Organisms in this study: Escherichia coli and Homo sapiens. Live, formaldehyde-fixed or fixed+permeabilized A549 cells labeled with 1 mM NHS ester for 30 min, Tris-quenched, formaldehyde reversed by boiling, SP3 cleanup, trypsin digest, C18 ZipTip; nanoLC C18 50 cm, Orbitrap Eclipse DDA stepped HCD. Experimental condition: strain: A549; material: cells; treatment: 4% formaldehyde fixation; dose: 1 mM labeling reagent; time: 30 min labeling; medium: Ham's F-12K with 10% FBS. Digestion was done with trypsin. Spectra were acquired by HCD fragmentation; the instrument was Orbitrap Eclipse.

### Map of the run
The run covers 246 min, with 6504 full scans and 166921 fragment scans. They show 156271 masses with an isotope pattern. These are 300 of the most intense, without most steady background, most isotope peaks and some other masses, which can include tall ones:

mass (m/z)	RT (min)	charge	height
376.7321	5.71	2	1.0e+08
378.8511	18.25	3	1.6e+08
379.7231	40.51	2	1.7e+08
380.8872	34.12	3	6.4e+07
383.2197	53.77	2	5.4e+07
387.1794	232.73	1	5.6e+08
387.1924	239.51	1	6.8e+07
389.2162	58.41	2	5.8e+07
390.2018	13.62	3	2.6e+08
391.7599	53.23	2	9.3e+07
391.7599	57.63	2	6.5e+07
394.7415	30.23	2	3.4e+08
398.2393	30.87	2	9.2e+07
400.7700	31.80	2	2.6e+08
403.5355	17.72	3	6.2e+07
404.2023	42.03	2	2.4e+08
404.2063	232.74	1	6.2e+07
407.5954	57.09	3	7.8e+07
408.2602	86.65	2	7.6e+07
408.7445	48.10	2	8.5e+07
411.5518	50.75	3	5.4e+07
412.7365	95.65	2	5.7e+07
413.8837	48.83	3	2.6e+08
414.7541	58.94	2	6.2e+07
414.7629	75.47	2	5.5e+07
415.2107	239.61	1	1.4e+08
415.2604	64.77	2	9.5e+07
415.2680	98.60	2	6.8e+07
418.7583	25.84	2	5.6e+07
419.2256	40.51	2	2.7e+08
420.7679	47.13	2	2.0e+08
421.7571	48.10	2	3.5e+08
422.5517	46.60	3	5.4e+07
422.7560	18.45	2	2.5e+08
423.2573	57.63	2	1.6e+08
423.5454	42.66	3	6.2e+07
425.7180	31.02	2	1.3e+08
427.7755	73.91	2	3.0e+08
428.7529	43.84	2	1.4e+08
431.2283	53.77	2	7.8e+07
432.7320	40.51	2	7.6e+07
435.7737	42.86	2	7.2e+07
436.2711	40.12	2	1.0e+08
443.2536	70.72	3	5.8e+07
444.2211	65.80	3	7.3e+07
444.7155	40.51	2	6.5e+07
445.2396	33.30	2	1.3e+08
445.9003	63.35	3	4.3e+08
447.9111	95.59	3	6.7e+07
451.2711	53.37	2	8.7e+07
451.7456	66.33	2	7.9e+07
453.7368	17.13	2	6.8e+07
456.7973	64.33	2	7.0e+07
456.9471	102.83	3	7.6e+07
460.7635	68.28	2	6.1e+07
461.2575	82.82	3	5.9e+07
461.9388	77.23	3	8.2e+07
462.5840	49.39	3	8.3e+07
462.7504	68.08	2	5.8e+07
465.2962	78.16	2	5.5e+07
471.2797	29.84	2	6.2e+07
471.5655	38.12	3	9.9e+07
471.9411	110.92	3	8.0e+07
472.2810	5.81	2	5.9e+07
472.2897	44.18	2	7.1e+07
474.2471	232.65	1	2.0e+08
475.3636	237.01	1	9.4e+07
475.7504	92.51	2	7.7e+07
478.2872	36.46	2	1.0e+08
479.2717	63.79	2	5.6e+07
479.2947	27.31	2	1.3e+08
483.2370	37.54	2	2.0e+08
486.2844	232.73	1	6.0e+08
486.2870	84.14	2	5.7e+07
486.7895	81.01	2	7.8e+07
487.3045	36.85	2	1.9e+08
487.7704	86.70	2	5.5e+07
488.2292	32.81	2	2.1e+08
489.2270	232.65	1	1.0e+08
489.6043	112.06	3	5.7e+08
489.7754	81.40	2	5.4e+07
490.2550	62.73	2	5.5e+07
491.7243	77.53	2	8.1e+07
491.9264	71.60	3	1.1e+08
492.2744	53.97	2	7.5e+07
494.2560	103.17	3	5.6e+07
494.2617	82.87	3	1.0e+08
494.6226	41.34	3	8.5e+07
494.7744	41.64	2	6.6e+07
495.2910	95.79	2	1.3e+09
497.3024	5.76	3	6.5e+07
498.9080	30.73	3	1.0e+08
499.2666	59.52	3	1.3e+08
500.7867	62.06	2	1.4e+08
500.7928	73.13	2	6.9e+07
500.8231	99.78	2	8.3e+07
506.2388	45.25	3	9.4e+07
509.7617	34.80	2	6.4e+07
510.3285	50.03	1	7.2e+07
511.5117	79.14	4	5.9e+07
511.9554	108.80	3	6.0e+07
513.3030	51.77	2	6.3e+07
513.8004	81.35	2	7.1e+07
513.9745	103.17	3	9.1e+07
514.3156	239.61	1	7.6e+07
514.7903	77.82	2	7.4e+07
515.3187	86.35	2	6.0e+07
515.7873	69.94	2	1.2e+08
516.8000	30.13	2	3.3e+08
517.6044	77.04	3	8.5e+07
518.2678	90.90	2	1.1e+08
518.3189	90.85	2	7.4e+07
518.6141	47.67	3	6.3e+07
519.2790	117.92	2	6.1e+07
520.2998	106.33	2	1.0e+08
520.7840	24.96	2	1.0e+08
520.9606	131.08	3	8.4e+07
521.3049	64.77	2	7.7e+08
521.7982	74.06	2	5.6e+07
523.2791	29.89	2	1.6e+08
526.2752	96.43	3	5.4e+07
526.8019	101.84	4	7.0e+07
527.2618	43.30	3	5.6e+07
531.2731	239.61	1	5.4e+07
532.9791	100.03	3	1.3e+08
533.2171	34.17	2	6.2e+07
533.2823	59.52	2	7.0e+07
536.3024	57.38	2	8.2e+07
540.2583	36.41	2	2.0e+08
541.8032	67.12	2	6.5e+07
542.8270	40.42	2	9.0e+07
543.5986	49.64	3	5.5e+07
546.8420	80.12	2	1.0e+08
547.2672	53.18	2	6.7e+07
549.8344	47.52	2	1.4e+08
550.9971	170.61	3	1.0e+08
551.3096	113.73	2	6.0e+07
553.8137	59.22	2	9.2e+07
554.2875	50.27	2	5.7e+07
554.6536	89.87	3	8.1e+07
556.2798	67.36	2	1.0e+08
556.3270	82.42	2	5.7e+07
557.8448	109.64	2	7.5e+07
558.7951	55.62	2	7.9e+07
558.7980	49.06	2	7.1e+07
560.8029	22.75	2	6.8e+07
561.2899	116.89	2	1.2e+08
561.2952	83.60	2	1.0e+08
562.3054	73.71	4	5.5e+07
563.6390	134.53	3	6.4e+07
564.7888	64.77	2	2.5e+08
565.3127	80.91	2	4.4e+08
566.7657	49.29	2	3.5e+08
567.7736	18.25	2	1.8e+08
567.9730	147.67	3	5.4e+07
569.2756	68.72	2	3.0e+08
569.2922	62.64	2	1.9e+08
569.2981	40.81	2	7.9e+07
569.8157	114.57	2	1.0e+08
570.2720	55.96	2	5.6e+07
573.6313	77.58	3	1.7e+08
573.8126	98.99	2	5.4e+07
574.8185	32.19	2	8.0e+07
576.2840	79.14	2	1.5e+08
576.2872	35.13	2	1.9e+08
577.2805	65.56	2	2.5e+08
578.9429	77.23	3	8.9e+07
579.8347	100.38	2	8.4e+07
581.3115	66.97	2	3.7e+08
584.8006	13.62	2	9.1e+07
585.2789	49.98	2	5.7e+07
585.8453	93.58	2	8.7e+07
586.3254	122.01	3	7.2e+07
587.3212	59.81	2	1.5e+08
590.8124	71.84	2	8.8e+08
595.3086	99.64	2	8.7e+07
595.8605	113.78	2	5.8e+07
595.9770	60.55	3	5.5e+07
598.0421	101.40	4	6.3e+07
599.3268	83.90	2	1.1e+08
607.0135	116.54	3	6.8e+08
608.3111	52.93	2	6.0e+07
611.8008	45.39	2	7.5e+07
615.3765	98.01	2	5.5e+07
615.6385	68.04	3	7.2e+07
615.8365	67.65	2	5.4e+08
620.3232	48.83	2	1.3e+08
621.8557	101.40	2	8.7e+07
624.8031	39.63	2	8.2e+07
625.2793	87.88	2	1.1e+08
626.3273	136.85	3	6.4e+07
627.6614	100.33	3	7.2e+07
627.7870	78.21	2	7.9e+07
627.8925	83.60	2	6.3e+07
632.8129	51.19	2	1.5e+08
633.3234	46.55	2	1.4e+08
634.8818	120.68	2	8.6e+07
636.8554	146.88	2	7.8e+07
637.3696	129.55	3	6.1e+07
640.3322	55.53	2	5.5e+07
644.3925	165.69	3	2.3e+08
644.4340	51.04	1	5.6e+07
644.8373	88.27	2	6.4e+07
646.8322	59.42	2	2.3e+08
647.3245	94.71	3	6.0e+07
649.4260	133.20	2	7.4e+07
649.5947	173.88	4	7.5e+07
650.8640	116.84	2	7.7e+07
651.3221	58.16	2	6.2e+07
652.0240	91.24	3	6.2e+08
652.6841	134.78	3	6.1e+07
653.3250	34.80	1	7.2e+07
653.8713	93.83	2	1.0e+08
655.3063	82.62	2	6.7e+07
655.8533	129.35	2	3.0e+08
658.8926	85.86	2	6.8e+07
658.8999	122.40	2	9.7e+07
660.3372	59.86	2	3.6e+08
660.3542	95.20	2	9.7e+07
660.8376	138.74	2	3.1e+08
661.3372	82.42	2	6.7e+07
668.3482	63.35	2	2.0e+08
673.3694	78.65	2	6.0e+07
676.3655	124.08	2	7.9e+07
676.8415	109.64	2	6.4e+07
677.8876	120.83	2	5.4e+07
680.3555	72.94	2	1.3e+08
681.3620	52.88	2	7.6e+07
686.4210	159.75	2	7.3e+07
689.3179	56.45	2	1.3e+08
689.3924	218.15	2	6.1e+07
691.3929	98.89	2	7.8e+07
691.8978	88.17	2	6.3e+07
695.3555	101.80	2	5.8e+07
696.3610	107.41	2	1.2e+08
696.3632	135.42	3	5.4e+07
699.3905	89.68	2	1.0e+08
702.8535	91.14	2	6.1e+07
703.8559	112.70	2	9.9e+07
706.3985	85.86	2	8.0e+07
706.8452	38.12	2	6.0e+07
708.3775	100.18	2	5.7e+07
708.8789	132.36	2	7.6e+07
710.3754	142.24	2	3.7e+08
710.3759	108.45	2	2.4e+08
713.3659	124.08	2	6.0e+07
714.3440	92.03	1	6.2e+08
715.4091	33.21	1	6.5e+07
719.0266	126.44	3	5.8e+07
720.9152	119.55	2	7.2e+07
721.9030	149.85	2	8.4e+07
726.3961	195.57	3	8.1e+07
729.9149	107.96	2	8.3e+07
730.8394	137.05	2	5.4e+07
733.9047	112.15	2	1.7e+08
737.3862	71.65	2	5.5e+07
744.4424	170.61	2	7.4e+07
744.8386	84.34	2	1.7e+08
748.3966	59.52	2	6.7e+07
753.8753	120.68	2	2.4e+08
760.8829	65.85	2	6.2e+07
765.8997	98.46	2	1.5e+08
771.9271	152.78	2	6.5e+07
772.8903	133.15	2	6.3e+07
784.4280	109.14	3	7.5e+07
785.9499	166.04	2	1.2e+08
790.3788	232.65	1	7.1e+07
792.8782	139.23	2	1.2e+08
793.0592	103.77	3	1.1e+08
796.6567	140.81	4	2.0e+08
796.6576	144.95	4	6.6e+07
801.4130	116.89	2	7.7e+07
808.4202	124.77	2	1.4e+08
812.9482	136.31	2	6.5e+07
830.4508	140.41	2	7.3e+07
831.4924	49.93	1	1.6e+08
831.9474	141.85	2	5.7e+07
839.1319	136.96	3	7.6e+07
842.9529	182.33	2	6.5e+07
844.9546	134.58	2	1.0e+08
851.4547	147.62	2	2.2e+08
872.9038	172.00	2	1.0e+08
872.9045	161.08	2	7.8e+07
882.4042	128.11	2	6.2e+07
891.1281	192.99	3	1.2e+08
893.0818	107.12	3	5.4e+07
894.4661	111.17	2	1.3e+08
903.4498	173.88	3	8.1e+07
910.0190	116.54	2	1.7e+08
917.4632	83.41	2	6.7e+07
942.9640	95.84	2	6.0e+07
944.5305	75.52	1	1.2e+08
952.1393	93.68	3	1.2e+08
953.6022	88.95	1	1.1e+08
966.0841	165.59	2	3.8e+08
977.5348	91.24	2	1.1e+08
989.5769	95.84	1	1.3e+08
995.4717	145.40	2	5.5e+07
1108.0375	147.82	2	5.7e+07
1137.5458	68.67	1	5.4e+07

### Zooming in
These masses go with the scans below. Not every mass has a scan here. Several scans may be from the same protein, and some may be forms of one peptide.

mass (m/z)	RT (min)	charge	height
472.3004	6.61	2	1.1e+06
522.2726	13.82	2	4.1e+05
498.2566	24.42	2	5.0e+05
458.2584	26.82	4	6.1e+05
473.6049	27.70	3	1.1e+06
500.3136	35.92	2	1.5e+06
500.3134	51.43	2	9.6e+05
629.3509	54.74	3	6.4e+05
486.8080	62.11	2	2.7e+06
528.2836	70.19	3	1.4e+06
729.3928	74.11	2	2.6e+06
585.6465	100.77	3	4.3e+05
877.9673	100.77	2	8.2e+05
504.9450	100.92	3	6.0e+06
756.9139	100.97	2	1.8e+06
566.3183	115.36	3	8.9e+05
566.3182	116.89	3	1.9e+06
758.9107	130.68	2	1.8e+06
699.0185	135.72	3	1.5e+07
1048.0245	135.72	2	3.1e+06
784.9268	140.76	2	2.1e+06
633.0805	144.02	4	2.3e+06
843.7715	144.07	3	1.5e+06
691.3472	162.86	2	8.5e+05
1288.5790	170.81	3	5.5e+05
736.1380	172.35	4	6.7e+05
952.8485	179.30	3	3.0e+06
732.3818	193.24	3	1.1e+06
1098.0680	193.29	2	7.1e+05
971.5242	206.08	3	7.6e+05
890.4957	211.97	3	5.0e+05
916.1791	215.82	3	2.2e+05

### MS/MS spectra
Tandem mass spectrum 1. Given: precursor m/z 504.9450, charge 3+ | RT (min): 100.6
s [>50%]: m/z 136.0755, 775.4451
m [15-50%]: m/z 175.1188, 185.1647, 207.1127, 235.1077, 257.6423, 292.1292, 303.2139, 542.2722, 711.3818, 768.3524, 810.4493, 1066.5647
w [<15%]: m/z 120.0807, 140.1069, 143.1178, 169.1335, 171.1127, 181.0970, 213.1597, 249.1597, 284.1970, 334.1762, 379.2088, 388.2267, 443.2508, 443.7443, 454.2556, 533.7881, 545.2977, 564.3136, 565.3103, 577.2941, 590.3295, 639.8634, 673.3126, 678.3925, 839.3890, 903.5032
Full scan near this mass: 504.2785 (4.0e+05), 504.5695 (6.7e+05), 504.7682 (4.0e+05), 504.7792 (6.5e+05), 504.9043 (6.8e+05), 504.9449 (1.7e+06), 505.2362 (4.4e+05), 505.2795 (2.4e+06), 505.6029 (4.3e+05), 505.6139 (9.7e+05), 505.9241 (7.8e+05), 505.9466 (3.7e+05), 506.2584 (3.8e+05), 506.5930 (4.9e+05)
Matched peaks: y6 775.4451; Imm-Y 136.0755; a2 207.1127; y2 303.2139; b2 235.1077; y8 1066.5647; y1 175.1188; internal-YQ 292.1292; internal-VL-CO 185.1647; y4 565.3103; y7 903.5032; internal-AV 171.1127; y7-NH3++ 443.7443; Imm-F 120.0807; y6++ 388.2267; b3 334.1762; internal-VL 213.1597; y7-H2O++ 443.2508; y8++ 533.7881; y9++ 590.3295; y10++ 639.8634; internal-AVL 284.1970; internal-AV-CO 143.1178; y5 678.3925
First choice: YAVLYQPLFDKR, 0.99
Source protein: Nucleosome assembly protein 1-like 1 (NAP1L1, P55209)

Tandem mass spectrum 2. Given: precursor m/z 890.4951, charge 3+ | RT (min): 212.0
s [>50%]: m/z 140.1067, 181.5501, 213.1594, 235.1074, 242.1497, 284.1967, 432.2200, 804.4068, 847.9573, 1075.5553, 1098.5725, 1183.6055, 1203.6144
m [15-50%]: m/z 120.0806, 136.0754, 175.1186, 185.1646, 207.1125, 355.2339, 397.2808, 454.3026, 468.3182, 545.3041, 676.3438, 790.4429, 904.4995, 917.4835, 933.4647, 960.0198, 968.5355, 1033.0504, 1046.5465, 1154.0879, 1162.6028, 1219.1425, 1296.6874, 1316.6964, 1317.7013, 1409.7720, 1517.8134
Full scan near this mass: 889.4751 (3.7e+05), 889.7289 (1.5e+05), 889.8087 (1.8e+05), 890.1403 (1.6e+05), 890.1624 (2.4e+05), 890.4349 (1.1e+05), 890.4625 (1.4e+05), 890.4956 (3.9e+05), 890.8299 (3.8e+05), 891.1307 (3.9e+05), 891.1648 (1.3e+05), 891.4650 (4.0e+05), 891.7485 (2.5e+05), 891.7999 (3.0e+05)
Matched peaks: y9 1075.5553; b3 284.1967; y10 1203.6144; y3 432.2200; y6 804.4068; b2 213.1594; internal-LLQ 355.2339; y11 M+1 1317.7013; a2 185.1646; y1 175.1186; b11 968.5355; y11 1316.6964; y5 676.3438; b5 468.3182; y4 545.3041; b4 397.2808; y7 917.4835
First choice: IVAIAVGDSAAK(+56.03)SLLQGTIQMIQER picked at isotope +1, 0.90
Source protein: Cell surface hyaluronidase CEMIP2 (CEMIP2, Q9UHN6)

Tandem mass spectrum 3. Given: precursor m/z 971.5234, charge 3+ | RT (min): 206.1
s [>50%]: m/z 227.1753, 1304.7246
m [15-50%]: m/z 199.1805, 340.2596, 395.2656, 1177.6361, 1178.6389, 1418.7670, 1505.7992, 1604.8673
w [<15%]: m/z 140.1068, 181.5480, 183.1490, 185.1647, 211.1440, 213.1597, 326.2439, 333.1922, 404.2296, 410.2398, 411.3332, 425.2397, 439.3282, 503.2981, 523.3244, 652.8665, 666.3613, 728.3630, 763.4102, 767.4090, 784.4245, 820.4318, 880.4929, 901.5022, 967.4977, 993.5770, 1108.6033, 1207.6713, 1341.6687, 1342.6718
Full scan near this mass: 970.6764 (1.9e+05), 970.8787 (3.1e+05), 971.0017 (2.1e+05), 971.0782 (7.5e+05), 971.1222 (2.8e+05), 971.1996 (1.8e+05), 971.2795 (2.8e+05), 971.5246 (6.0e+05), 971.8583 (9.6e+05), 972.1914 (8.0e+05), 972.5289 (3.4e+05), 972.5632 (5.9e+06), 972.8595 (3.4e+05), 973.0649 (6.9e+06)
Matched peaks: y11 M+1 1178.6389; y11 1177.6361; y8 820.4318; y9 967.4977; y6 666.3613; b6 728.3630; y7 763.4102; b12 M+1 1342.6718; b12 1341.6687
First choice: IGEWELIQESGVPLK(+56.03)PLFGPGYTGIR, 0.40
Source protein: Ubiquitin carboxyl-terminal hydrolase 5 (USP5, P45974), if the peptide is right

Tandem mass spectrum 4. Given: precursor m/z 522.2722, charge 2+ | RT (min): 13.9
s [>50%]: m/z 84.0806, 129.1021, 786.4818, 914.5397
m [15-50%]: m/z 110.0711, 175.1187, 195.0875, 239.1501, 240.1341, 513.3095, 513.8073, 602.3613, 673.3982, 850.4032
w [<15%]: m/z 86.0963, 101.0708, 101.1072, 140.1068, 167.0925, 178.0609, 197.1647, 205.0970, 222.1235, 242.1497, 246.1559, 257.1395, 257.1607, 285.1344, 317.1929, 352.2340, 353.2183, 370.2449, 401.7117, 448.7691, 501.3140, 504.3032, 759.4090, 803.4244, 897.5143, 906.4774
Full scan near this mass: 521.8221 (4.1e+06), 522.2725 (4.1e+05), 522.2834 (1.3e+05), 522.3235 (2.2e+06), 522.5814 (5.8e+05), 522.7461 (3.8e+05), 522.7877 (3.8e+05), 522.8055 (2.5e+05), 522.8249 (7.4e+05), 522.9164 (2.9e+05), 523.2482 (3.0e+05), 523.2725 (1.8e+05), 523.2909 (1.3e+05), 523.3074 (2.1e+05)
Matched peaks: y1 175.1187; Imm-H 110.0711; y6 759.4090; y7 906.4774; y4-H2O++ 222.1235; Imm-Q 101.0708; b2 285.1344; a2 257.1395
First choice: HFNK(+56.03)TGQR, 0.40
Source protein: Ubiquitin carboxyl-terminal hydrolase 5 (USP5, P45974), if the peptide is right

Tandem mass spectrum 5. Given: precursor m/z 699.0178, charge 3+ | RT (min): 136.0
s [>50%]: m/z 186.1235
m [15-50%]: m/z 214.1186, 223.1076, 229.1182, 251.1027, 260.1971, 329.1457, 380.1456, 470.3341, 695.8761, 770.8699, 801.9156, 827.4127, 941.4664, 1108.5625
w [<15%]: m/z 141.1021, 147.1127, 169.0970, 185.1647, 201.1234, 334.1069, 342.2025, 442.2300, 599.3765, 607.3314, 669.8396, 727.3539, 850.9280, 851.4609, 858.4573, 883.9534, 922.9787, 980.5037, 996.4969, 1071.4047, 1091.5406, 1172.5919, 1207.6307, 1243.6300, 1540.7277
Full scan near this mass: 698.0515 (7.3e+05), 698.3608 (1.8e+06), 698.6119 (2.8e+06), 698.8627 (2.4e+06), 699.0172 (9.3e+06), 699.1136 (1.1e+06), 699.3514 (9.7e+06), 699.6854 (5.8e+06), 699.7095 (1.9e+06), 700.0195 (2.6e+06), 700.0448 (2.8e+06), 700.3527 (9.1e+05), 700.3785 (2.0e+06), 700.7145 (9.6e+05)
Matched peaks: a2 186.1235; b2 214.1186; y13++ 770.8699; y16++ 941.4664; b3 329.1457; y14++ 827.4127; y4 470.3341; y9 1108.5625; internal-DL 229.1182; y2 260.1971; internal-LS 201.1234; y7 851.4609; y8 980.5037; y10 1207.6307; y1 147.1127; y13 1540.7277; y9-NH3 1091.5406; y11++ 669.8396; b4 442.2300; y15++ 883.9534; internal-DLL 342.2025; y12++ 727.3539; internal-SDM 334.1069; y5 599.3765
First choice: NVDLLSDMVQEHDEPILK, 0.99
Source protein: Nucleosome assembly protein 1-like 1 (NAP1L1, P55209)

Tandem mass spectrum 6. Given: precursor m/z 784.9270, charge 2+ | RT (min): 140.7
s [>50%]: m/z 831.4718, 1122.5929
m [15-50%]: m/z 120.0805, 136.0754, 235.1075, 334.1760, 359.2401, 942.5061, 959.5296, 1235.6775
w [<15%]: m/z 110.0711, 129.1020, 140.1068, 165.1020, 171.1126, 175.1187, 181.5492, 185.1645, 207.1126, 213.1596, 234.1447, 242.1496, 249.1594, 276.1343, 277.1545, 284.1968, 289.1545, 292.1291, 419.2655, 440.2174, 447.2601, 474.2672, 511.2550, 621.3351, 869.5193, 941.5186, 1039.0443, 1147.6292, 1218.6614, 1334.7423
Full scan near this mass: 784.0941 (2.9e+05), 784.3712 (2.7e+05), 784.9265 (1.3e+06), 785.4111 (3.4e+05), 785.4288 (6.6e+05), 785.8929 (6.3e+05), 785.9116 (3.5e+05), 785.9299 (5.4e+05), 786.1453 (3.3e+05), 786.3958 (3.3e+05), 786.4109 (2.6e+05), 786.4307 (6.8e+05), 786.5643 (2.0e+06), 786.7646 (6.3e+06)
Relative to scan 1, this peptide measures about 56.03 Da heavier. The peaks in common include scan 1's b2, b3 and y1. Moved by the same mass: scan 1's y2 to 359.2401, y4 to 621.3351, y6 to 831.4718, y7 to 959.5296, y8 to 1122.5929.
Matched peaks: y6 831.4718; y8 1122.5929; b2 235.1075; b3 334.1760; y2 359.2401; y7 959.5296; y9 1235.6775; Imm-Y 136.0754; Imm-F 120.0805; y7-NH3 942.5061; a2 207.1126; b4 447.2601; y1 175.1187; internal-YQ 292.1291; internal-LY 277.1545; a4 419.2655; y9-NH3 1218.6614; internal-VL-CO 185.1645; y10 1334.7423; internal-LY-CO 249.1594; y3 474.2672; internal-AV 171.1126; y7-H2O 941.5186; internal-AVL 284.1968; y4 621.3351; internal-VL 213.1596
First choice: YAVLYQPLFDK(+56.03)R, 0.90
Source protein: Nucleosome assembly protein 1-like 1 (NAP1L1, P55209)

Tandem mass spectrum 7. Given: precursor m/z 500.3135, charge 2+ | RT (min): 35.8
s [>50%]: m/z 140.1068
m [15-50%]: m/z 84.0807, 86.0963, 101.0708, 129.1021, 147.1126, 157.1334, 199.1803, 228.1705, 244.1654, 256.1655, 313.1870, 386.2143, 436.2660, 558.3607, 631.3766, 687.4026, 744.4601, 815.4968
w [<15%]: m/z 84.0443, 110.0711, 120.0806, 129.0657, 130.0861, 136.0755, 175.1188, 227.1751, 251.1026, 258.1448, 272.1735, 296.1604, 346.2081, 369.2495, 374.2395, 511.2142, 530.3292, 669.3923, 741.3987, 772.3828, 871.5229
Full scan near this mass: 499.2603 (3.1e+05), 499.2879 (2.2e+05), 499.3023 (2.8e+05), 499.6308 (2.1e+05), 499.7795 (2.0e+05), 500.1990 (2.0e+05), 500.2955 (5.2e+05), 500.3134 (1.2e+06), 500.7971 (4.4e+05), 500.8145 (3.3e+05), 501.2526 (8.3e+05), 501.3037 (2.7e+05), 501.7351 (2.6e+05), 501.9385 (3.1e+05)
Matched peaks: Imm-K-NH3 84.0807; Imm-L/I 86.0963; y6 744.4601; a2 228.1705; y1-H2O 129.1021; b2 256.1655; y5 631.3766; y7 815.4968; y1 147.1126; Imm-Q 101.0708; a1 157.1334; b3 369.2495; y1-NH3 130.0861; y3 346.2081; y4 530.3292; y2-NH3 258.1448; Imm-Q-NH3 84.0443
First choice: K(+56.03)AITK(+56.03)AQK, 0.90
Source protein: Histone H2B type 1-B (H2BC3, P33778)

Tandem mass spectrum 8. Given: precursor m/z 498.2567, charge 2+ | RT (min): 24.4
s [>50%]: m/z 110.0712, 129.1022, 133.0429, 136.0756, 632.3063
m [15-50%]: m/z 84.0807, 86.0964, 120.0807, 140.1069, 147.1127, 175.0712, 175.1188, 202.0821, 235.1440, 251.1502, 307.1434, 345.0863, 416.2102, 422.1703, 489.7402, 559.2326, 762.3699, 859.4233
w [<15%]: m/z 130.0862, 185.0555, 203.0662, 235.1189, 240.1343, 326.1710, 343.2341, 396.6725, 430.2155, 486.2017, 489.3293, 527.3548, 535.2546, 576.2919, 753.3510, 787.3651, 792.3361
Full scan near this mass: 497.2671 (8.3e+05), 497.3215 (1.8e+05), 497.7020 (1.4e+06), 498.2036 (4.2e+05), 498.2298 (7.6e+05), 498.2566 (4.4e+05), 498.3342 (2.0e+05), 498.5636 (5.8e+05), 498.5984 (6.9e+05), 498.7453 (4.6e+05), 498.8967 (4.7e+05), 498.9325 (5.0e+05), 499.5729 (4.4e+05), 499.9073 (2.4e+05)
Matched peaks: Imm-H 110.0712; parent-NH3++ 489.7402; Imm-F 120.0807
First choice: K(+56.03)HAHSVNF, 0.25; or SDVEAIFSK, 0.10
Source protein: PDZ and LIM domain protein 5 (PDLIM5, Q96HC4), if the peptide is right

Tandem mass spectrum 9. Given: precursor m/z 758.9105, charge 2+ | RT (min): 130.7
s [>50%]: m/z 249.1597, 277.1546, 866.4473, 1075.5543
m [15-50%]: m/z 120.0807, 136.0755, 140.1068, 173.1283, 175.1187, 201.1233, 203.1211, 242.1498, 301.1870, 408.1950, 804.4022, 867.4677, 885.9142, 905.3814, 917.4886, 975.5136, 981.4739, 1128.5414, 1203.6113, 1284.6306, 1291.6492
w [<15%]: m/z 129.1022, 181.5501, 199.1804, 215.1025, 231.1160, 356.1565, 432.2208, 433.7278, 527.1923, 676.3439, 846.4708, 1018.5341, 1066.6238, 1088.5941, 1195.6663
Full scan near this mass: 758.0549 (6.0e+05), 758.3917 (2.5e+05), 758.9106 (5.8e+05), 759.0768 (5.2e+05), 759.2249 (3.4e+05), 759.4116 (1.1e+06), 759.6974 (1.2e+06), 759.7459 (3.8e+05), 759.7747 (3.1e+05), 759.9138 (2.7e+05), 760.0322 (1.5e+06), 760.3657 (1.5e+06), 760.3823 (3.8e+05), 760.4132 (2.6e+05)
Matched peaks: y9 1075.5543; b2 201.1233; a2 173.1283; y6 804.4022; y10 1203.6113; y7 917.4886; y1 175.1187; y3 432.2208; y5 676.3439; y8 1018.5341
First choice: SLLQGTIQMIQER, 0.99
Source protein: Cell surface hyaluronidase CEMIP2 (CEMIP2, Q9UHN6)
Apparently also in the isolation window: YIMVPSGNMGVFDPTEIHNR, 3+, precursor 759.70. Ions: b2 277.1546; b3 408.1950; y7 866.4473; y8 981.4739; y9 1128.5414; y11 1284.6306

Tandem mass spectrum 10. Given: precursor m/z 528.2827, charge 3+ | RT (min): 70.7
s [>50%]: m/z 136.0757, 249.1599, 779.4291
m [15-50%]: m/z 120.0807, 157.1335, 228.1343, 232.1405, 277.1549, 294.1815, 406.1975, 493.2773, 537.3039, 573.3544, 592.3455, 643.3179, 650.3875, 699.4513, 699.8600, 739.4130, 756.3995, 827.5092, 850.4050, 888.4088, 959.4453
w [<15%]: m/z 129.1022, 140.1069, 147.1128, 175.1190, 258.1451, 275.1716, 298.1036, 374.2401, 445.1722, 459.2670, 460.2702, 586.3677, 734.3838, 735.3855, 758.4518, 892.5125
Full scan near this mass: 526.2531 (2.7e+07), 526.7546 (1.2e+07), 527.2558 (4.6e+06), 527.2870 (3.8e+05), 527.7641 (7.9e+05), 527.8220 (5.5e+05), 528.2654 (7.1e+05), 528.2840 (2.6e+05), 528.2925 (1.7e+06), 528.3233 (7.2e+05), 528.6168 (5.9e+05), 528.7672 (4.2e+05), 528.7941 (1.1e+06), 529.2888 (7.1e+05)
Matched peaks: Imm-F 120.0807; y11++ 643.3179; y7 850.4050; y12++ 699.8600; y13++ 756.3995; a2 157.1335; y1 175.1190
First choice: ALIGK(+56.03)GHPEFSTNR, 0.35
Source protein: Ubiquitin carboxyl-terminal hydrolase 5 (USP5, P45974), if the peptide is right

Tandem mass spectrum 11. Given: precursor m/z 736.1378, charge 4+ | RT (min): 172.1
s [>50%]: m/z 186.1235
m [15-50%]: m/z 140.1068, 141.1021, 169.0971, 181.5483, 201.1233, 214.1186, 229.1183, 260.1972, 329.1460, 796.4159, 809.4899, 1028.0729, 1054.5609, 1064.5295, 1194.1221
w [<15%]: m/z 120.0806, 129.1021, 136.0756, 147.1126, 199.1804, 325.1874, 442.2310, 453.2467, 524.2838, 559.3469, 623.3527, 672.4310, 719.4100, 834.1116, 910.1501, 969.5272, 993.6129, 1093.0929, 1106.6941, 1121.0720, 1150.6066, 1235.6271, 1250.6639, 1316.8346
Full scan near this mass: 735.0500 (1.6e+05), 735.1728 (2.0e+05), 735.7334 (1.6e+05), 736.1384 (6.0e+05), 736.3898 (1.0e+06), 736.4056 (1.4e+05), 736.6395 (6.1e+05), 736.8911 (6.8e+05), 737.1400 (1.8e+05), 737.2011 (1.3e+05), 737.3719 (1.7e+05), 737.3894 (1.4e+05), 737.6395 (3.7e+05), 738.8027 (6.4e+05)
Against scan 5, this peptide measures about 846.49 Da heavier. Recurring here: that scan's b2, b3, b4, y1 and y2. Shifted by that mass, divided by the ion's charge: scan 5's y4 to 1316.8346 (y10 here), y11++ to 1093.0929 (y17++ here), y12++ to 1150.6066 (y18++ here), y13++ to 1194.1221 (y19++ here), y14++ to 1250.6639 (y20++ here).
Matched peaks: a2 186.1235; b2 214.1186; internal-LS 201.1233; y2 260.1972; y19++ 1194.1221; internal-DL 229.1183; b3 329.1460; y6 809.4899; y19+++ 796.4159; y20+++ 834.1116; y1 147.1126; y15-NH3++ 969.5272; y1-H2O 129.1021; y7 993.6129; y22+++ 910.1501; b4 442.2310; y18++ 1150.6066; y5 672.4310; y8 1106.6941; y17++ 1093.0929; y20++ 1250.6639; y10 1316.8346; y4 559.3469
First choice: NVDLLSDMVQEHDEPILK(+56.03)HLK(+56.03)DIK, 0.90
Source protein: Nucleosome assembly protein 1-like 1 (NAP1L1, P55209)

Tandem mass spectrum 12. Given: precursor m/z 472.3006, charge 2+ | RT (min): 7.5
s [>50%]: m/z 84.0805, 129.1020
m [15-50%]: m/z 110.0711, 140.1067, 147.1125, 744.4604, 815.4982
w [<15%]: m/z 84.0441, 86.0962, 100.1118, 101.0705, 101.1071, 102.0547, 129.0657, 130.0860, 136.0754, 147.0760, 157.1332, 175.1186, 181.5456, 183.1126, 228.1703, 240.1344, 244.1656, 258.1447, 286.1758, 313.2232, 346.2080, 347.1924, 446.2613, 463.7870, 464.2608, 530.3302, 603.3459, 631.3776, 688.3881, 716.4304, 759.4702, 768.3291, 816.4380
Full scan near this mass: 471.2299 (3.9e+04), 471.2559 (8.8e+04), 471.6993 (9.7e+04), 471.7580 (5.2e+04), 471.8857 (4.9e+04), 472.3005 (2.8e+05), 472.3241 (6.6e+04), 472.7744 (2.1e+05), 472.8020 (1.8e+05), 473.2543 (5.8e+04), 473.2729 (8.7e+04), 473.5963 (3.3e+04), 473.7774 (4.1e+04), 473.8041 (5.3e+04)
Compared with scan 7, the neutral mass is about 56.03 Da lighter. Shared peaks include that scan's y1, y3, y4, y5, y6 and y7. Moved by the same mass: scan 7's b3 to 313.2232.
Matched peaks: y1-H2O 129.1020; Imm-K-NH3 84.0805; y1 147.1125; y7 815.4982; y6 744.4604; y1-NH3 130.0860; Imm-L/I 86.0962; y5 631.3776; parent-NH3++ 463.7870; Imm-Q-NH3 84.0441; y2-NH3 258.1447; Imm-Q 101.0705; internal-AIT 286.1758; b2-NH3 183.1126; y3 346.2080; a1 101.1071; b3 313.2232; y4 530.3302
First choice: KAITK(+56.03)AQK, 0.90
Source protein: Histone H2B type 1-B (H2BC3, P33778)

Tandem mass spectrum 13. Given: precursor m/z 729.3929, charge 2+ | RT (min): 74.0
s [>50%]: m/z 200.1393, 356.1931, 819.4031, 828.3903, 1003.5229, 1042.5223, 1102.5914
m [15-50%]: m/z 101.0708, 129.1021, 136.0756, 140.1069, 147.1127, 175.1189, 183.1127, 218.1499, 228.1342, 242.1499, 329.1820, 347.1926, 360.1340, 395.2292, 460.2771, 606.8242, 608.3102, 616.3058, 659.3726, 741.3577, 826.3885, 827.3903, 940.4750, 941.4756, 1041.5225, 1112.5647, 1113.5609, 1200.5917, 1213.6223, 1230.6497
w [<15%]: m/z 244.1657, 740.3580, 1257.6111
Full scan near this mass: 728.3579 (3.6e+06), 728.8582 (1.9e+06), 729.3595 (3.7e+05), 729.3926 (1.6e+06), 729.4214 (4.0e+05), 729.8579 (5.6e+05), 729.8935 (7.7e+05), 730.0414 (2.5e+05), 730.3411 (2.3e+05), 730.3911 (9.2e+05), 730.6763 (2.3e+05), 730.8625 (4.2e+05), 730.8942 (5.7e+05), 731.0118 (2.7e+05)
Matched peaks: a2 200.1393; y8 1003.5229; y9 1102.5914; y7 819.4031; b3 356.1931; b2 228.1342; y10-H2O++ 606.8242; y10 1230.6497; Imm-Q 101.0708; y6 659.3726; y2 218.1499; y1-H2O 129.1021; y4 460.2771; y3 347.1926; y10-NH3 1213.6223; y1 147.1127; internal-LQ 242.1499; y3-H2O 329.1820; internal-C(+57.02)AQ 360.1340
First choice: NLQVK(+56.03)C(+57.02)AQIEAK, 0.90
Source protein: Nucleosome assembly protein 1-like 1 (NAP1L1, P55209)

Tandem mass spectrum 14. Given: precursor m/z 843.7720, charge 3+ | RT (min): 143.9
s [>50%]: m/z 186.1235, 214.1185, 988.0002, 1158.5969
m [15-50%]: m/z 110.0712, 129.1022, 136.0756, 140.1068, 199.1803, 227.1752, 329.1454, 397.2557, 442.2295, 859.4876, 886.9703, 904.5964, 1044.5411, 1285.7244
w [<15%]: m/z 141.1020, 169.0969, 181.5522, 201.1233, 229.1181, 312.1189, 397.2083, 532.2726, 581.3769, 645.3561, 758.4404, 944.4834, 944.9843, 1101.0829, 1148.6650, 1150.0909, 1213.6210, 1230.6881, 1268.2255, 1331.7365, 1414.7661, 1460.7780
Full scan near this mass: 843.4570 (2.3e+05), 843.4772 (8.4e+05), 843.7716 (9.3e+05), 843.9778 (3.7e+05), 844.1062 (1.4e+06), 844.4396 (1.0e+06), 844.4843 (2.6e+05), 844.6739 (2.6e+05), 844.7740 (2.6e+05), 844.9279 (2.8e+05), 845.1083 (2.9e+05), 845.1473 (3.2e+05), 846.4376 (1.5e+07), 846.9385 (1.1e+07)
Relative to scan 11, this peptide measures about 412.23 Da lighter. Shared peaks include that scan's b2, b3 and b4. Shifted by that mass, divided by the ion's charge: that scan's y6 to 397.2557 (y3 here), y7 to 581.3769 (y4 here), y10 to 904.5964 (y7 here), y17++ to 886.9703 (y14++ here), y18++ to 944.4834 (y15++ here).
Matched peaks: a2 186.1235; y16++ 988.0002; b2 214.1185; y19++ 1158.5969; b3 329.1454; y17++ 1044.5411; internal-LL-CO 199.1803; y7 904.5964; y3 397.2557; b4 442.2295; internal-LL 227.1752; y14++ 886.9703; y1-H2O 129.1022; Imm-H 110.0712; y10 1285.7244; y15++ M+1 944.9843; internal-LS 201.1233; y18++ 1101.0829; y4 581.3769; y9 1148.6650; internal-DL 229.1181; y11 1414.7661; y19-NH3++ 1150.0909; y15++ 944.4834; b3-NH3 312.1189
First choice: NVDLLSDMVQEHDEPILK(+56.03)HLK, 0.90
Source protein: Nucleosome assembly protein 1-like 1 (NAP1L1, P55209)

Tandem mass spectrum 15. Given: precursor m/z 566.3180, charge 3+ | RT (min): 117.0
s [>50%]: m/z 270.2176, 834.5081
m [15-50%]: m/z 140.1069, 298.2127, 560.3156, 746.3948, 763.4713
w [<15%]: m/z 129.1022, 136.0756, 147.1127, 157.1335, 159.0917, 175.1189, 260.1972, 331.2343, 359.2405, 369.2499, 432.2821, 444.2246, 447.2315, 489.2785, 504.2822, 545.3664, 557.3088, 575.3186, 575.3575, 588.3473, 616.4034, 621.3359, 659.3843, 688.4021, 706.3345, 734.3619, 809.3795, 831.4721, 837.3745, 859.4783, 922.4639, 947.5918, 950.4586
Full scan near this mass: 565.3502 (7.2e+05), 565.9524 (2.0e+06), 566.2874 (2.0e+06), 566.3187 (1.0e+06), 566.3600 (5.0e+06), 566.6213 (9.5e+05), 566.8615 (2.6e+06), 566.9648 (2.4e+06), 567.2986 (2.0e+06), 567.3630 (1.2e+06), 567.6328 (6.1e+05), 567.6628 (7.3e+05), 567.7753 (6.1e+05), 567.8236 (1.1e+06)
Matched peaks: parent-H2O+++ 560.3156; Imm-Y 136.0756; y6 831.4721; y4 621.3359; y2 359.2405; b5 575.3575; y1 175.1189
First choice: KYAVLYQPLFDK(+56.03)R, 0.40
Source protein: Nucleosome assembly protein 1-like 1 (NAP1L1, P55209), if the peptide is right

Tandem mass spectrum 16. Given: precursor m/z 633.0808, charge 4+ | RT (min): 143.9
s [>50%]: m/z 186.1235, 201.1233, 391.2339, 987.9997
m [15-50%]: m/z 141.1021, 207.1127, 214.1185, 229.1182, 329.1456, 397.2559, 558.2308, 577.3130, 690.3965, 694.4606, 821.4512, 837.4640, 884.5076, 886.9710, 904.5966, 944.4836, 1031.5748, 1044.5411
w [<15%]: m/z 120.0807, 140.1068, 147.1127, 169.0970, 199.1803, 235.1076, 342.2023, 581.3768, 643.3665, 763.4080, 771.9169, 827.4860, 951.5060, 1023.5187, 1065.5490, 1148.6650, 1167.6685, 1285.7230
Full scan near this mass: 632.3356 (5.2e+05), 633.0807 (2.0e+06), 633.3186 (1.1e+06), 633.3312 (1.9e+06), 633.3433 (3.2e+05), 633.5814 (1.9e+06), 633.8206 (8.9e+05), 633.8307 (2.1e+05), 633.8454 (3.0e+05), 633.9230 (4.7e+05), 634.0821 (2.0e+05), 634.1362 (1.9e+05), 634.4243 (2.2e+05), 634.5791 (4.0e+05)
The same neutral mass as scan 14, at another charge and at about the same time. Shared peaks include that scan's y4, y7, y9, y10, y14++, y15++, y16++ and y17++.
Matched peaks: a2 186.1235; y16++ 987.9997; internal-LS 201.1233; internal-DL 229.1182; b2 214.1185; y17++ 1044.5411; y13++ 821.4512; y15++ 944.4836; b3 329.1456; y14++ 886.9710; y7 904.5966; y5 694.4606; y3 397.2559; y12++ 771.9169; y12-NH3++ 763.4080; y4 581.3768; y1 147.1127; y10 1285.7230; y9 1148.6650; internal-DLL 342.2023; y10++ 643.3665
First choice: NVDLLSDMVQEHDEPILK(+56.03)HLK, 0.90
Source protein: Nucleosome assembly protein 1-like 1 (NAP1L1, P55209)

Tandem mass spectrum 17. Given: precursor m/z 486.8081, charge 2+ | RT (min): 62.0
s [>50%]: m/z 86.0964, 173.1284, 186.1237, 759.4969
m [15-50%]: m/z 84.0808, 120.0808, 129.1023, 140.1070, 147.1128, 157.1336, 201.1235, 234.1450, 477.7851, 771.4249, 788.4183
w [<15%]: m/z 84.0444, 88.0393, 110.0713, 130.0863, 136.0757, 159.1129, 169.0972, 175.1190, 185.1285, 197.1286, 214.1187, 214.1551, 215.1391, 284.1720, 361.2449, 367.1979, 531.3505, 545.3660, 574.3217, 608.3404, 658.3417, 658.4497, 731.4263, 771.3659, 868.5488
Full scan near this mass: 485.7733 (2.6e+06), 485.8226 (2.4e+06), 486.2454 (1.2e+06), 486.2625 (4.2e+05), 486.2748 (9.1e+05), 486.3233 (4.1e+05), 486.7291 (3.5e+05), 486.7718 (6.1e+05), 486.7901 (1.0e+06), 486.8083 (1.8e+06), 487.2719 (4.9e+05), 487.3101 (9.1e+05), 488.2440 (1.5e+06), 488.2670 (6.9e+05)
Matched peaks: Imm-L/I 86.0964; a2 186.1237; y6 759.4969; y1-H2O 129.1023; Imm-K-NH3 84.0808; y1 147.1128; b2 214.1187; y4 545.3660; y5 658.4497; y3 361.2449; y1-NH3 130.0863
First choice: NVTLK(+56.03)TIK, 0.90
Source protein: Nucleosome assembly protein 1-like 1 (NAP1L1, P55209) (or a close relative)

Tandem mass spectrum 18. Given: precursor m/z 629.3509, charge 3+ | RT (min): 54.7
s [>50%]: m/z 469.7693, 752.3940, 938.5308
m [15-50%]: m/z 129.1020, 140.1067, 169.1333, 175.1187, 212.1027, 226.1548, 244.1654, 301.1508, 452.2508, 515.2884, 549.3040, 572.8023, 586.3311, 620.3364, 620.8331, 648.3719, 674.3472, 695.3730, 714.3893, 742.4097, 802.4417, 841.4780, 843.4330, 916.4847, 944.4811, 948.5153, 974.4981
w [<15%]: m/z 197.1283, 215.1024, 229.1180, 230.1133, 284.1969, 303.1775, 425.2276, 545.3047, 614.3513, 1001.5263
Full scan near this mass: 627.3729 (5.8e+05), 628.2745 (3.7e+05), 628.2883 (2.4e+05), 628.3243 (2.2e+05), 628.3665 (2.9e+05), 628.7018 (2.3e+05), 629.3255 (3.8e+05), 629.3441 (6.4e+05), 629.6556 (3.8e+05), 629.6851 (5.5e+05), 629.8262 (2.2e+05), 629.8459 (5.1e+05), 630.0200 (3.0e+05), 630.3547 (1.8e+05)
Matched peaks: y8 938.5308; y8++ 469.7693; b8 752.3940; b10 948.5153; y2 244.1654; y2-H2O 226.1548; y1-H2O 129.1020; internal-PKPEPV 648.3719; internal-PVQK(+56.03)GE 695.3730; b3-H2O 212.1027; y6 742.4097; internal-PV-CO 169.1333; internal-PKPEP 549.3040; internal-PKPE 452.2508; y7 841.4780; b4 301.1508; y5 614.3513; b7-H2O++ 303.1775; internal-PV 197.1283; b3 230.1133; b9++ 425.2276
First choice: ASAAPKPEPVPVQK(+56.03)GEPK, 0.90
Source protein: PDZ and LIM domain protein 5 (PDLIM5, Q96HC4)

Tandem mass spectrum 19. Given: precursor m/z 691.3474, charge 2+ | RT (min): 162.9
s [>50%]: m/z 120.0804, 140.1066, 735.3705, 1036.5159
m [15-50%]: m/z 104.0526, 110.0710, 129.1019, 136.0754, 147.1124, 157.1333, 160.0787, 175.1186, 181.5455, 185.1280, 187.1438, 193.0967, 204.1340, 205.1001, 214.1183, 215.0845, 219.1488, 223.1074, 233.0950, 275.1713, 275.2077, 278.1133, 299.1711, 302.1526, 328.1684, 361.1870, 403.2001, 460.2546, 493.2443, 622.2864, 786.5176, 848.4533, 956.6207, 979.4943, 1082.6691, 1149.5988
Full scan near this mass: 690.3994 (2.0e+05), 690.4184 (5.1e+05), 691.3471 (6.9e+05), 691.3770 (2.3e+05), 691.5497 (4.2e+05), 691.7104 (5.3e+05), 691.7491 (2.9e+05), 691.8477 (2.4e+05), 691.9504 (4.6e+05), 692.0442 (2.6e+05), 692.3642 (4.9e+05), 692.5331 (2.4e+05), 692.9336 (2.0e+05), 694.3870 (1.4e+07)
Matched peaks: y10 1036.5159; y7 735.3705; y8 848.4533; y1-H2O 129.1019; b2-H2O 215.0845; y11 1149.5988; b2 233.0950; y6 622.2864; a2 205.1001; y5 493.2443; y9 979.4943; b3-H2O 328.1684; y1 147.1124; Imm-M 104.0526; y2 204.1340; y3 275.1713; internal-IGM 302.1526; b4 403.2001
First choice: MTIGMLIESMAGK, 0.99
Source protein: DNA-directed RNA polymerase I subunit RPA2 (POLR1B, Q9H9Y6)

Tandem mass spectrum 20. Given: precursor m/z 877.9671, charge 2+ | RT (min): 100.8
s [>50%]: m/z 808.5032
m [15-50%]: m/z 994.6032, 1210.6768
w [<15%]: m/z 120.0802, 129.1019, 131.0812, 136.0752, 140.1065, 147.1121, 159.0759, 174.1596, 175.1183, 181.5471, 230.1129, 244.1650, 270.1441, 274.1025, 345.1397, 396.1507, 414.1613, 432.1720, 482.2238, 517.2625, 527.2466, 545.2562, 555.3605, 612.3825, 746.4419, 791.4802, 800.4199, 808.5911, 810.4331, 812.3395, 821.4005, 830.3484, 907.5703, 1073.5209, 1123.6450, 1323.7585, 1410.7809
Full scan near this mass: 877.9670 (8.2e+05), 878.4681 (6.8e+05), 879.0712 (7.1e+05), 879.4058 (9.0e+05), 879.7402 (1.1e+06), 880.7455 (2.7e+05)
Matched peaks: y7 808.5032; y11 1210.6768; y9 994.6032; y8 907.5703; y5 612.3825; y1 175.1183; y10 1123.6450; b6-H2O 527.2466; b5-H2O 414.1613; b5 432.1720; y12 1323.7585; b2 159.0759; b4 345.1397; b6 545.2562; b9-H2O 830.3484; y4 555.3605; y13 1410.7809; a6 517.2625; internal-ADS 274.1025; b3 230.1129; y7-NH3 791.4802; a2 131.0812
First choice: SAADSISESVPVGPK(+56.03)VR, 0.90
Source protein: Ubiquitin carboxyl-terminal hydrolase 5 (USP5, P45974)

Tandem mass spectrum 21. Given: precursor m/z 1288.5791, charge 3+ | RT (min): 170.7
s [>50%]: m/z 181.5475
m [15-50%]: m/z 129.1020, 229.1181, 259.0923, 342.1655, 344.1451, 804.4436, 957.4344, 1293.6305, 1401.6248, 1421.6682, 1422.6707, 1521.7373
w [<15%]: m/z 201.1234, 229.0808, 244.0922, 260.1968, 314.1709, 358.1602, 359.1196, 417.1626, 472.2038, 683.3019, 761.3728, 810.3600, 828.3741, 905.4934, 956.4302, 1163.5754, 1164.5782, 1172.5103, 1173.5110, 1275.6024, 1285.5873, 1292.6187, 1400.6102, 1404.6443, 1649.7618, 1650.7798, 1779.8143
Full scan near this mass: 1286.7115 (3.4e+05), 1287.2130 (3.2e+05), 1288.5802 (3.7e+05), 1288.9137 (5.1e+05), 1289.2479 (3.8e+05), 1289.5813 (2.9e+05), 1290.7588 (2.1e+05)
Matched peaks: y12 M+1 1422.6707; y12 1421.6682; internal-DID 344.1451; y11 M+1 1293.6305; b3 342.1655; y7 804.4436; b12 M+1 1401.6248; y1-H2O 129.1020; b12 1400.6102; a3 314.1709; y8 905.4934; b8 956.4302; b7 828.3741; y11 1292.6187; y10 M+1 1164.5782; internal-LDQD 472.2038; b10 M+1 1173.5110; b10 1172.5103; y10 1163.5754; b11 1285.5873; y11-NH3 1275.6024; b2 229.0808; b7-H2O 810.3600; internal-EETG 417.1626; internal-DQD 359.1196; y14 1649.7618; y2 260.1968; internal-ELD 358.1602; y12-NH3 1404.6443
First choice: (+42.01)-ADIDNKEQSELDQDLDDVEEVEEEETGEETKLK, 0.90
Source protein: Nucleosome assembly protein 1-like 1 (NAP1L1, P55209)

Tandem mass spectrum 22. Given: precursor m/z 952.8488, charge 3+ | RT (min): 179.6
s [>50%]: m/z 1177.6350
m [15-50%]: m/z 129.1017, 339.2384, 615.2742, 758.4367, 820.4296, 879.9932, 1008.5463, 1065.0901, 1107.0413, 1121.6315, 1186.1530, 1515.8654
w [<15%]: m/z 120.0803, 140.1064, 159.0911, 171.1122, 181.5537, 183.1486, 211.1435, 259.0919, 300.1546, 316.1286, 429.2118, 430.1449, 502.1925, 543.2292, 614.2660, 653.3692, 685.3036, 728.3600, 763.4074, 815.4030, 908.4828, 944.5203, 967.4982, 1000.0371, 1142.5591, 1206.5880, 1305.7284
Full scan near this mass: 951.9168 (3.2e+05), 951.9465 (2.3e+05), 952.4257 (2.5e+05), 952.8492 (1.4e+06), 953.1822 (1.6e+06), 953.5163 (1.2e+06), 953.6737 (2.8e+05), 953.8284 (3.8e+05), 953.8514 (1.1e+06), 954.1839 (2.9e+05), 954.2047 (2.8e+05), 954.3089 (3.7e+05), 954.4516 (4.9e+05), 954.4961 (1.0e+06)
Matched peaks: y11 1177.6350; y14 1515.8654; y19++ 1008.5463; y20++ 1065.0901; y14++ 758.4367; internal-PLK 339.2384; b5 615.2742; y21++ 1121.6315; y8 820.4296; y22++ 1186.1530; y17++ 879.9932; y19-NH3++ 1000.0371; b3 300.1546; b6 728.3600; Imm-W 159.0911; y18++ 944.5203; y9 967.4982; internal-PL 211.1435; internal-EW 316.1286; internal-PL-CO 183.1486; internal-GEWE 502.1925; y12++ 653.3692; y7 763.4074; y12 1305.7284; b2 171.1122; internal-WEL 429.2118; Imm-F 120.0803
First choice: IGEWELIQESGVPLKPLFGPGYTGIR, 0.99
Source protein: Ubiquitin carboxyl-terminal hydrolase 5 (USP5, P45974)

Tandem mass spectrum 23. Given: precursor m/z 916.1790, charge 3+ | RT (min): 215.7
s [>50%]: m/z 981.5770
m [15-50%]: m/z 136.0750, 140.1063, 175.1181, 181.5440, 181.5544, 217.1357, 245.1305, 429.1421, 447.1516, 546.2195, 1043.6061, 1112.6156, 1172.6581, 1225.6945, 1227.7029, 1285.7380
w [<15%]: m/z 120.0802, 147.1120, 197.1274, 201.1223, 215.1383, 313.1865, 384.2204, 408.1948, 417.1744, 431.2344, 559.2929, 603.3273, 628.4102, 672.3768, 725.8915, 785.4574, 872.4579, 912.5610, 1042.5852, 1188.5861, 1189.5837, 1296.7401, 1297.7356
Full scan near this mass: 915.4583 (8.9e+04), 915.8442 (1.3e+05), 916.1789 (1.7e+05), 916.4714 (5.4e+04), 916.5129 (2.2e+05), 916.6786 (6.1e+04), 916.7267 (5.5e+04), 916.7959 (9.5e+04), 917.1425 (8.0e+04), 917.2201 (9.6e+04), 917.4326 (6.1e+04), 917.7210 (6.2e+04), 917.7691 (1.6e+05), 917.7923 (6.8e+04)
Matched peaks: y9 981.5770; y10 1112.6156; b2 245.1305; Imm-Y 136.0750; a2 217.1357; y1 175.1181; y11 1225.6945; internal-PV 197.1274; y12 M+1 1297.7356; y7 785.4574; y4 431.2344; b3 408.1948; y6 672.3768; y5 559.2929; y12 1296.7401; internal-QK(+56.03)A 384.2204; internal-QK(+56.03) 313.1865
First choice: MLYPGSVYLLQK(+56.03)ALMPVLLQGQAR picked at isotope +1, 0.40
Source protein: Phosphatidylserine lipase ABHD16A (ABHD16A, O95870), if the peptide is right

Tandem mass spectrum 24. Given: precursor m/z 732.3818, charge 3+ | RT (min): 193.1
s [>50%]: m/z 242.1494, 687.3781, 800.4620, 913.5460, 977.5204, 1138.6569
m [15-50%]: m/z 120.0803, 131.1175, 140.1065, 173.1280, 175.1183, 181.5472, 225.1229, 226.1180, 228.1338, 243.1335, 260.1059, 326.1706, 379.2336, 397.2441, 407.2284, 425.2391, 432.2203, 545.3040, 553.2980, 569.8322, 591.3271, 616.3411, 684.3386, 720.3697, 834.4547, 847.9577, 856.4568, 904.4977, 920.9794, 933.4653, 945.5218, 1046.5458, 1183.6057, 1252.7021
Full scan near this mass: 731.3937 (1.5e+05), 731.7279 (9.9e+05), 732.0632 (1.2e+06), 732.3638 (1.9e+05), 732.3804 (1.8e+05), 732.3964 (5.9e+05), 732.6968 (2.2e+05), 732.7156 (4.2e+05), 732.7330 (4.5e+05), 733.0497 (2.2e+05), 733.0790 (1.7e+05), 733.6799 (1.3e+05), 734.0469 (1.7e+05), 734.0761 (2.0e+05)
Matched peaks: y7 800.4620; y6 687.3781; y10 1138.6569; internal-QI 242.1494; y8 913.5460; y5 616.3411; b3 326.1706; b4 425.2391; b6 684.3386; b4-H2O 407.2284; b5 553.2980; internal-PQ 226.1180; y4 545.3040; b2 225.1229; a4 397.2441; internal-QM 260.1059; y1 175.1183; y10++ 569.8322; y11 1252.7021; internal-VQ 228.1338; y3 432.2203
First choice: (-17.03)-QLTVQMMQNPQILAALQER, 0.99
Source protein: Nucleosome assembly protein 1-like 1 (NAP1L1, P55209)

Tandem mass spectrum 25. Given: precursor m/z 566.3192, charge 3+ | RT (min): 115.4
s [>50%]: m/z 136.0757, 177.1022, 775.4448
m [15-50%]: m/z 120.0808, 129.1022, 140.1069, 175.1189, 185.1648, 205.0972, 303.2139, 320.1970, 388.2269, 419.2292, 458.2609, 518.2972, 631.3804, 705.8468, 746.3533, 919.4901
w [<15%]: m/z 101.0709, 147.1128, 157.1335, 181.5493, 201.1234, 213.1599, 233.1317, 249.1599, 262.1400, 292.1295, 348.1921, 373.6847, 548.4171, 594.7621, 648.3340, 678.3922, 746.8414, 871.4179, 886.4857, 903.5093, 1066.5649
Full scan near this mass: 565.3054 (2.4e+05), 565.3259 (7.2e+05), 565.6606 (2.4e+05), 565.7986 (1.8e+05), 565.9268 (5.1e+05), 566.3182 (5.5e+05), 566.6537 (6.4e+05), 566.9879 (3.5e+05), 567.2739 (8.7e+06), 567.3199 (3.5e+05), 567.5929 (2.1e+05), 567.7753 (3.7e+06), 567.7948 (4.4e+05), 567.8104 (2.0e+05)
Relative to scan 1, this peptide measures about 184.12 Da heavier. Recurring here: scan 1's y1, y2, y5, y6, y6++, y7 and y8. Moved by the same mass: scan 1's b2 to 419.2292 (b3 here), b3 to 518.2972 (b4 here).
Matched peaks: y6 775.4448; Imm-Y 136.0757; Imm-F 120.0808; y2 303.2139; a2 320.1970; b5 631.3804; internal-VL-CO 185.1648; y6++ 388.2269; y1 175.1189; b3 419.2292; b4 518.2972; internal-VL 213.1599; b2 348.1921; y7-NH3 886.4857; a1 157.1335; internal-YQ 292.1295; y8 1066.5649; y5 678.3922; Imm-Q 101.0709; y7 903.5093
First choice: K(+56.03)YAVLYQPLFDKR, 0.80; or (+56.03)-KYAVLYQPLFDKR, 0.05
Source protein: Nucleosome assembly protein 1-like 1 (NAP1L1, P55209)

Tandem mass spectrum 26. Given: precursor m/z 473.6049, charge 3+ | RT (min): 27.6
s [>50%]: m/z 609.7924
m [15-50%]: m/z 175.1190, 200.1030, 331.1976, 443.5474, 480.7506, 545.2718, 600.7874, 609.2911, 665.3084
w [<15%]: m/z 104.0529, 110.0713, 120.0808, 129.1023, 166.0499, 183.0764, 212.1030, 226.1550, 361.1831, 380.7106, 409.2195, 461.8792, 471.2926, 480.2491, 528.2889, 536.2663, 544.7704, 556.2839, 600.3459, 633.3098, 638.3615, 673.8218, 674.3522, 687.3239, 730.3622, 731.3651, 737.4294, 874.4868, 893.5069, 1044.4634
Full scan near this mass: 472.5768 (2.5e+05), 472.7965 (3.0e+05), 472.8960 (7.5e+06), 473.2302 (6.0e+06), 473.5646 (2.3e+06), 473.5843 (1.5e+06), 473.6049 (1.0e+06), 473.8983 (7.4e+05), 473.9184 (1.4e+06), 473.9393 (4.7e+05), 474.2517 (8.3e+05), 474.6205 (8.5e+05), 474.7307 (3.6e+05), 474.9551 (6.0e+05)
Matched peaks: y4 471.2926; y8 893.5069; y1-H2O 129.1023; b3-H2O 212.1030
First choice: ASAAPKPEPVPVQK, 0.60
Source protein: PDZ and LIM domain protein 5 (PDLIM5, Q96HC4), if the peptide is right

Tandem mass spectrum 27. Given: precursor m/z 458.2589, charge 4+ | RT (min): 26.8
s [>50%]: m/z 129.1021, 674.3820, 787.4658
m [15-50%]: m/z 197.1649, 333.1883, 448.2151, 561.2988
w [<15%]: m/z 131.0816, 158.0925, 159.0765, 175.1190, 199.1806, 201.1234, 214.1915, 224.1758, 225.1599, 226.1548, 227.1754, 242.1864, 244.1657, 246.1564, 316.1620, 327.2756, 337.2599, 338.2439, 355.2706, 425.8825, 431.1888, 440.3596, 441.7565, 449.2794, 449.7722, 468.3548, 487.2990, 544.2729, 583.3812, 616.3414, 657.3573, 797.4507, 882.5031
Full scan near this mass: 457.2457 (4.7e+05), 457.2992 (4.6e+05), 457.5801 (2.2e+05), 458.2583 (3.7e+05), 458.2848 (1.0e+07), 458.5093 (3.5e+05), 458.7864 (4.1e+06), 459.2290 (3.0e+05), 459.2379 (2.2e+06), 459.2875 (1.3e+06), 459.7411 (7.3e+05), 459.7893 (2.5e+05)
Relative to scan 18, the neutral mass is about 56.02 Da lighter. Shared peaks include that scan's y2. Shifted by that mass, divided by the ion's charge: scan 18's y8 to 882.5031, y8++ to 441.7565.
Matched peaks: y1-H2O 129.1021; y8 882.5031; y8++ 441.7565; y2 244.1657; b2 159.0765; a2 131.0816; y2-H2O 226.1548
First choice: ASAAPKPEPVPVQKGEPK, 0.60
Source protein: PDZ and LIM domain protein 5 (PDLIM5, Q96HC4), if the peptide is right
Apparently also in the isolation window: KLILDSAR, 2+, precursor 458.28. Ions: y1 175.1190; b2 242.1864; y2 246.1564; y3 333.1883; b3 355.2706; y4 448.2151; b4 468.3548; y5 561.2988; b5 583.3812; y6 674.3820; y7 787.4658

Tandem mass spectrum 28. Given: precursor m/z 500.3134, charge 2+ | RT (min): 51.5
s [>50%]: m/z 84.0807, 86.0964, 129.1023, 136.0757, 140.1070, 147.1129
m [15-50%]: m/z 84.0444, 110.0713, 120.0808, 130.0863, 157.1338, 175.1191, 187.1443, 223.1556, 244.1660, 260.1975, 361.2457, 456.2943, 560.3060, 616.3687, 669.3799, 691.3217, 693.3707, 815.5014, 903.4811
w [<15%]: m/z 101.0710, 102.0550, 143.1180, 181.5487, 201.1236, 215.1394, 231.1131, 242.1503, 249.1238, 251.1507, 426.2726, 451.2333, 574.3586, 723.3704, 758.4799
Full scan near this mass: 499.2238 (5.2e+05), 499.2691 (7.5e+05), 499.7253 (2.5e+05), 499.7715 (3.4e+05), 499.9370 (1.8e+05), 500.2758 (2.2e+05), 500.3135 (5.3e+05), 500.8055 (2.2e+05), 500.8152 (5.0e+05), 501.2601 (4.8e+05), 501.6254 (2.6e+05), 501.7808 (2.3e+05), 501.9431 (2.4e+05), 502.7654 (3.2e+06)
Matched peaks: Imm-L/I 86.0964; Imm-K-NH3 84.0807; y1-H2O 129.1023; y1 147.1129; y7 815.5014; y1-NH3 130.0863; y2 260.1975; a1 157.1338; y3 361.2457; b3 426.2726; y6 758.4799; b2 242.1503; y5 574.3586
First choice: K(+56.03)GK(+56.03)NVTLK, 0.75; or (+56.03)-KGK(+56.03)NVTLK, 0.15
Source protein: Nucleosome assembly protein 1-like 1 (NAP1L1, P55209)

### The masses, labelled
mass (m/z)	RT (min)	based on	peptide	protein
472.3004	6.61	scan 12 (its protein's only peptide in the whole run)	KAITK(+56.03)AQK	H2BC3 (rests on one peptide)
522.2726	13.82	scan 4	HFNK(+56.03)TGQR (only a guess)	USP5, if the peptide is right
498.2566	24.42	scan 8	K(+56.03)HAHSVNF (only a guess)	PDLIM5, if the peptide is right
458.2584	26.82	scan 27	ASAAPKPEPVPVQKGEPK (uncertain)	PDLIM5, if the peptide is right
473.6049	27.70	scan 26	ASAAPKPEPVPVQK (uncertain)	PDLIM5, if the peptide is right
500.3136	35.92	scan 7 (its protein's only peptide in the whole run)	K(+56.03)AITK(+56.03)AQK	H2BC3 (rests on one peptide)
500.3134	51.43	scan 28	K(+56.03)GK(+56.03)NVTLK (site uncertain)	NAP1L1
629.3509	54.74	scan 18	ASAAPKPEPVPVQK(+56.03)GEPK	PDLIM5
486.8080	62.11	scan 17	NVTLK(+56.03)TIK	NAP1L1 (or a close relative)
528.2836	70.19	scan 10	ALIGK(+56.03)GHPEFSTNR (only a guess)	USP5, if the peptide is right
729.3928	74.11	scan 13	NLQVK(+56.03)C(+57.02)AQIEAK	NAP1L1
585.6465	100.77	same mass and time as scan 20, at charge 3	SAADSISESVPVGPK(+56.03)VR	USP5
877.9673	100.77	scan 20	SAADSISESVPVGPK(+56.03)VR	USP5
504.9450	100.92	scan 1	YAVLYQPLFDKR	NAP1L1
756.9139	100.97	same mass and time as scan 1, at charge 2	YAVLYQPLFDKR	NAP1L1
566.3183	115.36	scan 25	K(+56.03)YAVLYQPLFDKR (site uncertain)	NAP1L1
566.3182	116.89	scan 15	KYAVLYQPLFDK(+56.03)R (only a guess)	NAP1L1, if the peptide is right
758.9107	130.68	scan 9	SLLQGTIQMIQER	CEMIP2
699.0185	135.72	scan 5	NVDLLSDMVQEHDEPILK	NAP1L1
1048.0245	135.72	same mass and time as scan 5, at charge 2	NVDLLSDMVQEHDEPILK	NAP1L1
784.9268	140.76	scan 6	YAVLYQPLFDK(+56.03)R	NAP1L1
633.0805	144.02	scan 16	NVDLLSDMVQEHDEPILK(+56.03)HLK	NAP1L1
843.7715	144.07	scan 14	NVDLLSDMVQEHDEPILK(+56.03)HLK	NAP1L1
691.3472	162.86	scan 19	MTIGMLIESMAGK	POLR1B
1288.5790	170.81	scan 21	(+42.01)-ADIDNKEQSELDQDLDDVEEVEEEETGEETKLK	NAP1L1
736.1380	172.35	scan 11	NVDLLSDMVQEHDEPILK(+56.03)HLK(+56.03)DIK	NAP1L1
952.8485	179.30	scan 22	IGEWELIQESGVPLKPLFGPGYTGIR	USP5
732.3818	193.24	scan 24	(-17.03)-QLTVQMMQNPQILAALQER	NAP1L1
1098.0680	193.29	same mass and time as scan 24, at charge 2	(-17.03)-QLTVQMMQNPQILAALQER	NAP1L1
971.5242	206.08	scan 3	IGEWELIQESGVPLK(+56.03)PLFGPGYTGIR (only a guess)	USP5, if the peptide is right
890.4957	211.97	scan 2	IVAIAVGDSAAK(+56.03)SLLQGTIQMIQER picked at isotope +1	CEMIP2
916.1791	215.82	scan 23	MLYPGSVYLLQK(+56.03)ALMPVLLQGQAR picked at isotope +1 (only a guess)	ABHD16A, if the peptide is right

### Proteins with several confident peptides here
- Scans 1, 5, 6, 11, 13, 14, 16, 17, 21, 24, 25 and 28: 10 peptides of Nucleosome assembly protein 1-like 1 (NAP1L1, P55209). These scans cover residues 2-34, 37-55, 83-94, 105-117, 177-200 and 264-274 of its 391 residues. 1 of the peptides could also come from a close relative. Scan 15 may belong here too.
- Scans 2 and 9: 2 peptides of Cell surface hyaluronidase CEMIP2 (CEMIP2, Q9UHN6). These scans cover residues 309-333 of its 1383 residues.
- Scans 20 and 22: 2 peptides of Ubiquitin carboxyl-terminal hydrolase 5 (USP5, P45974). These scans cover residues 304-329 and 779-795 of its 858 residues. Scans 3, 4 and 10 may belong here too.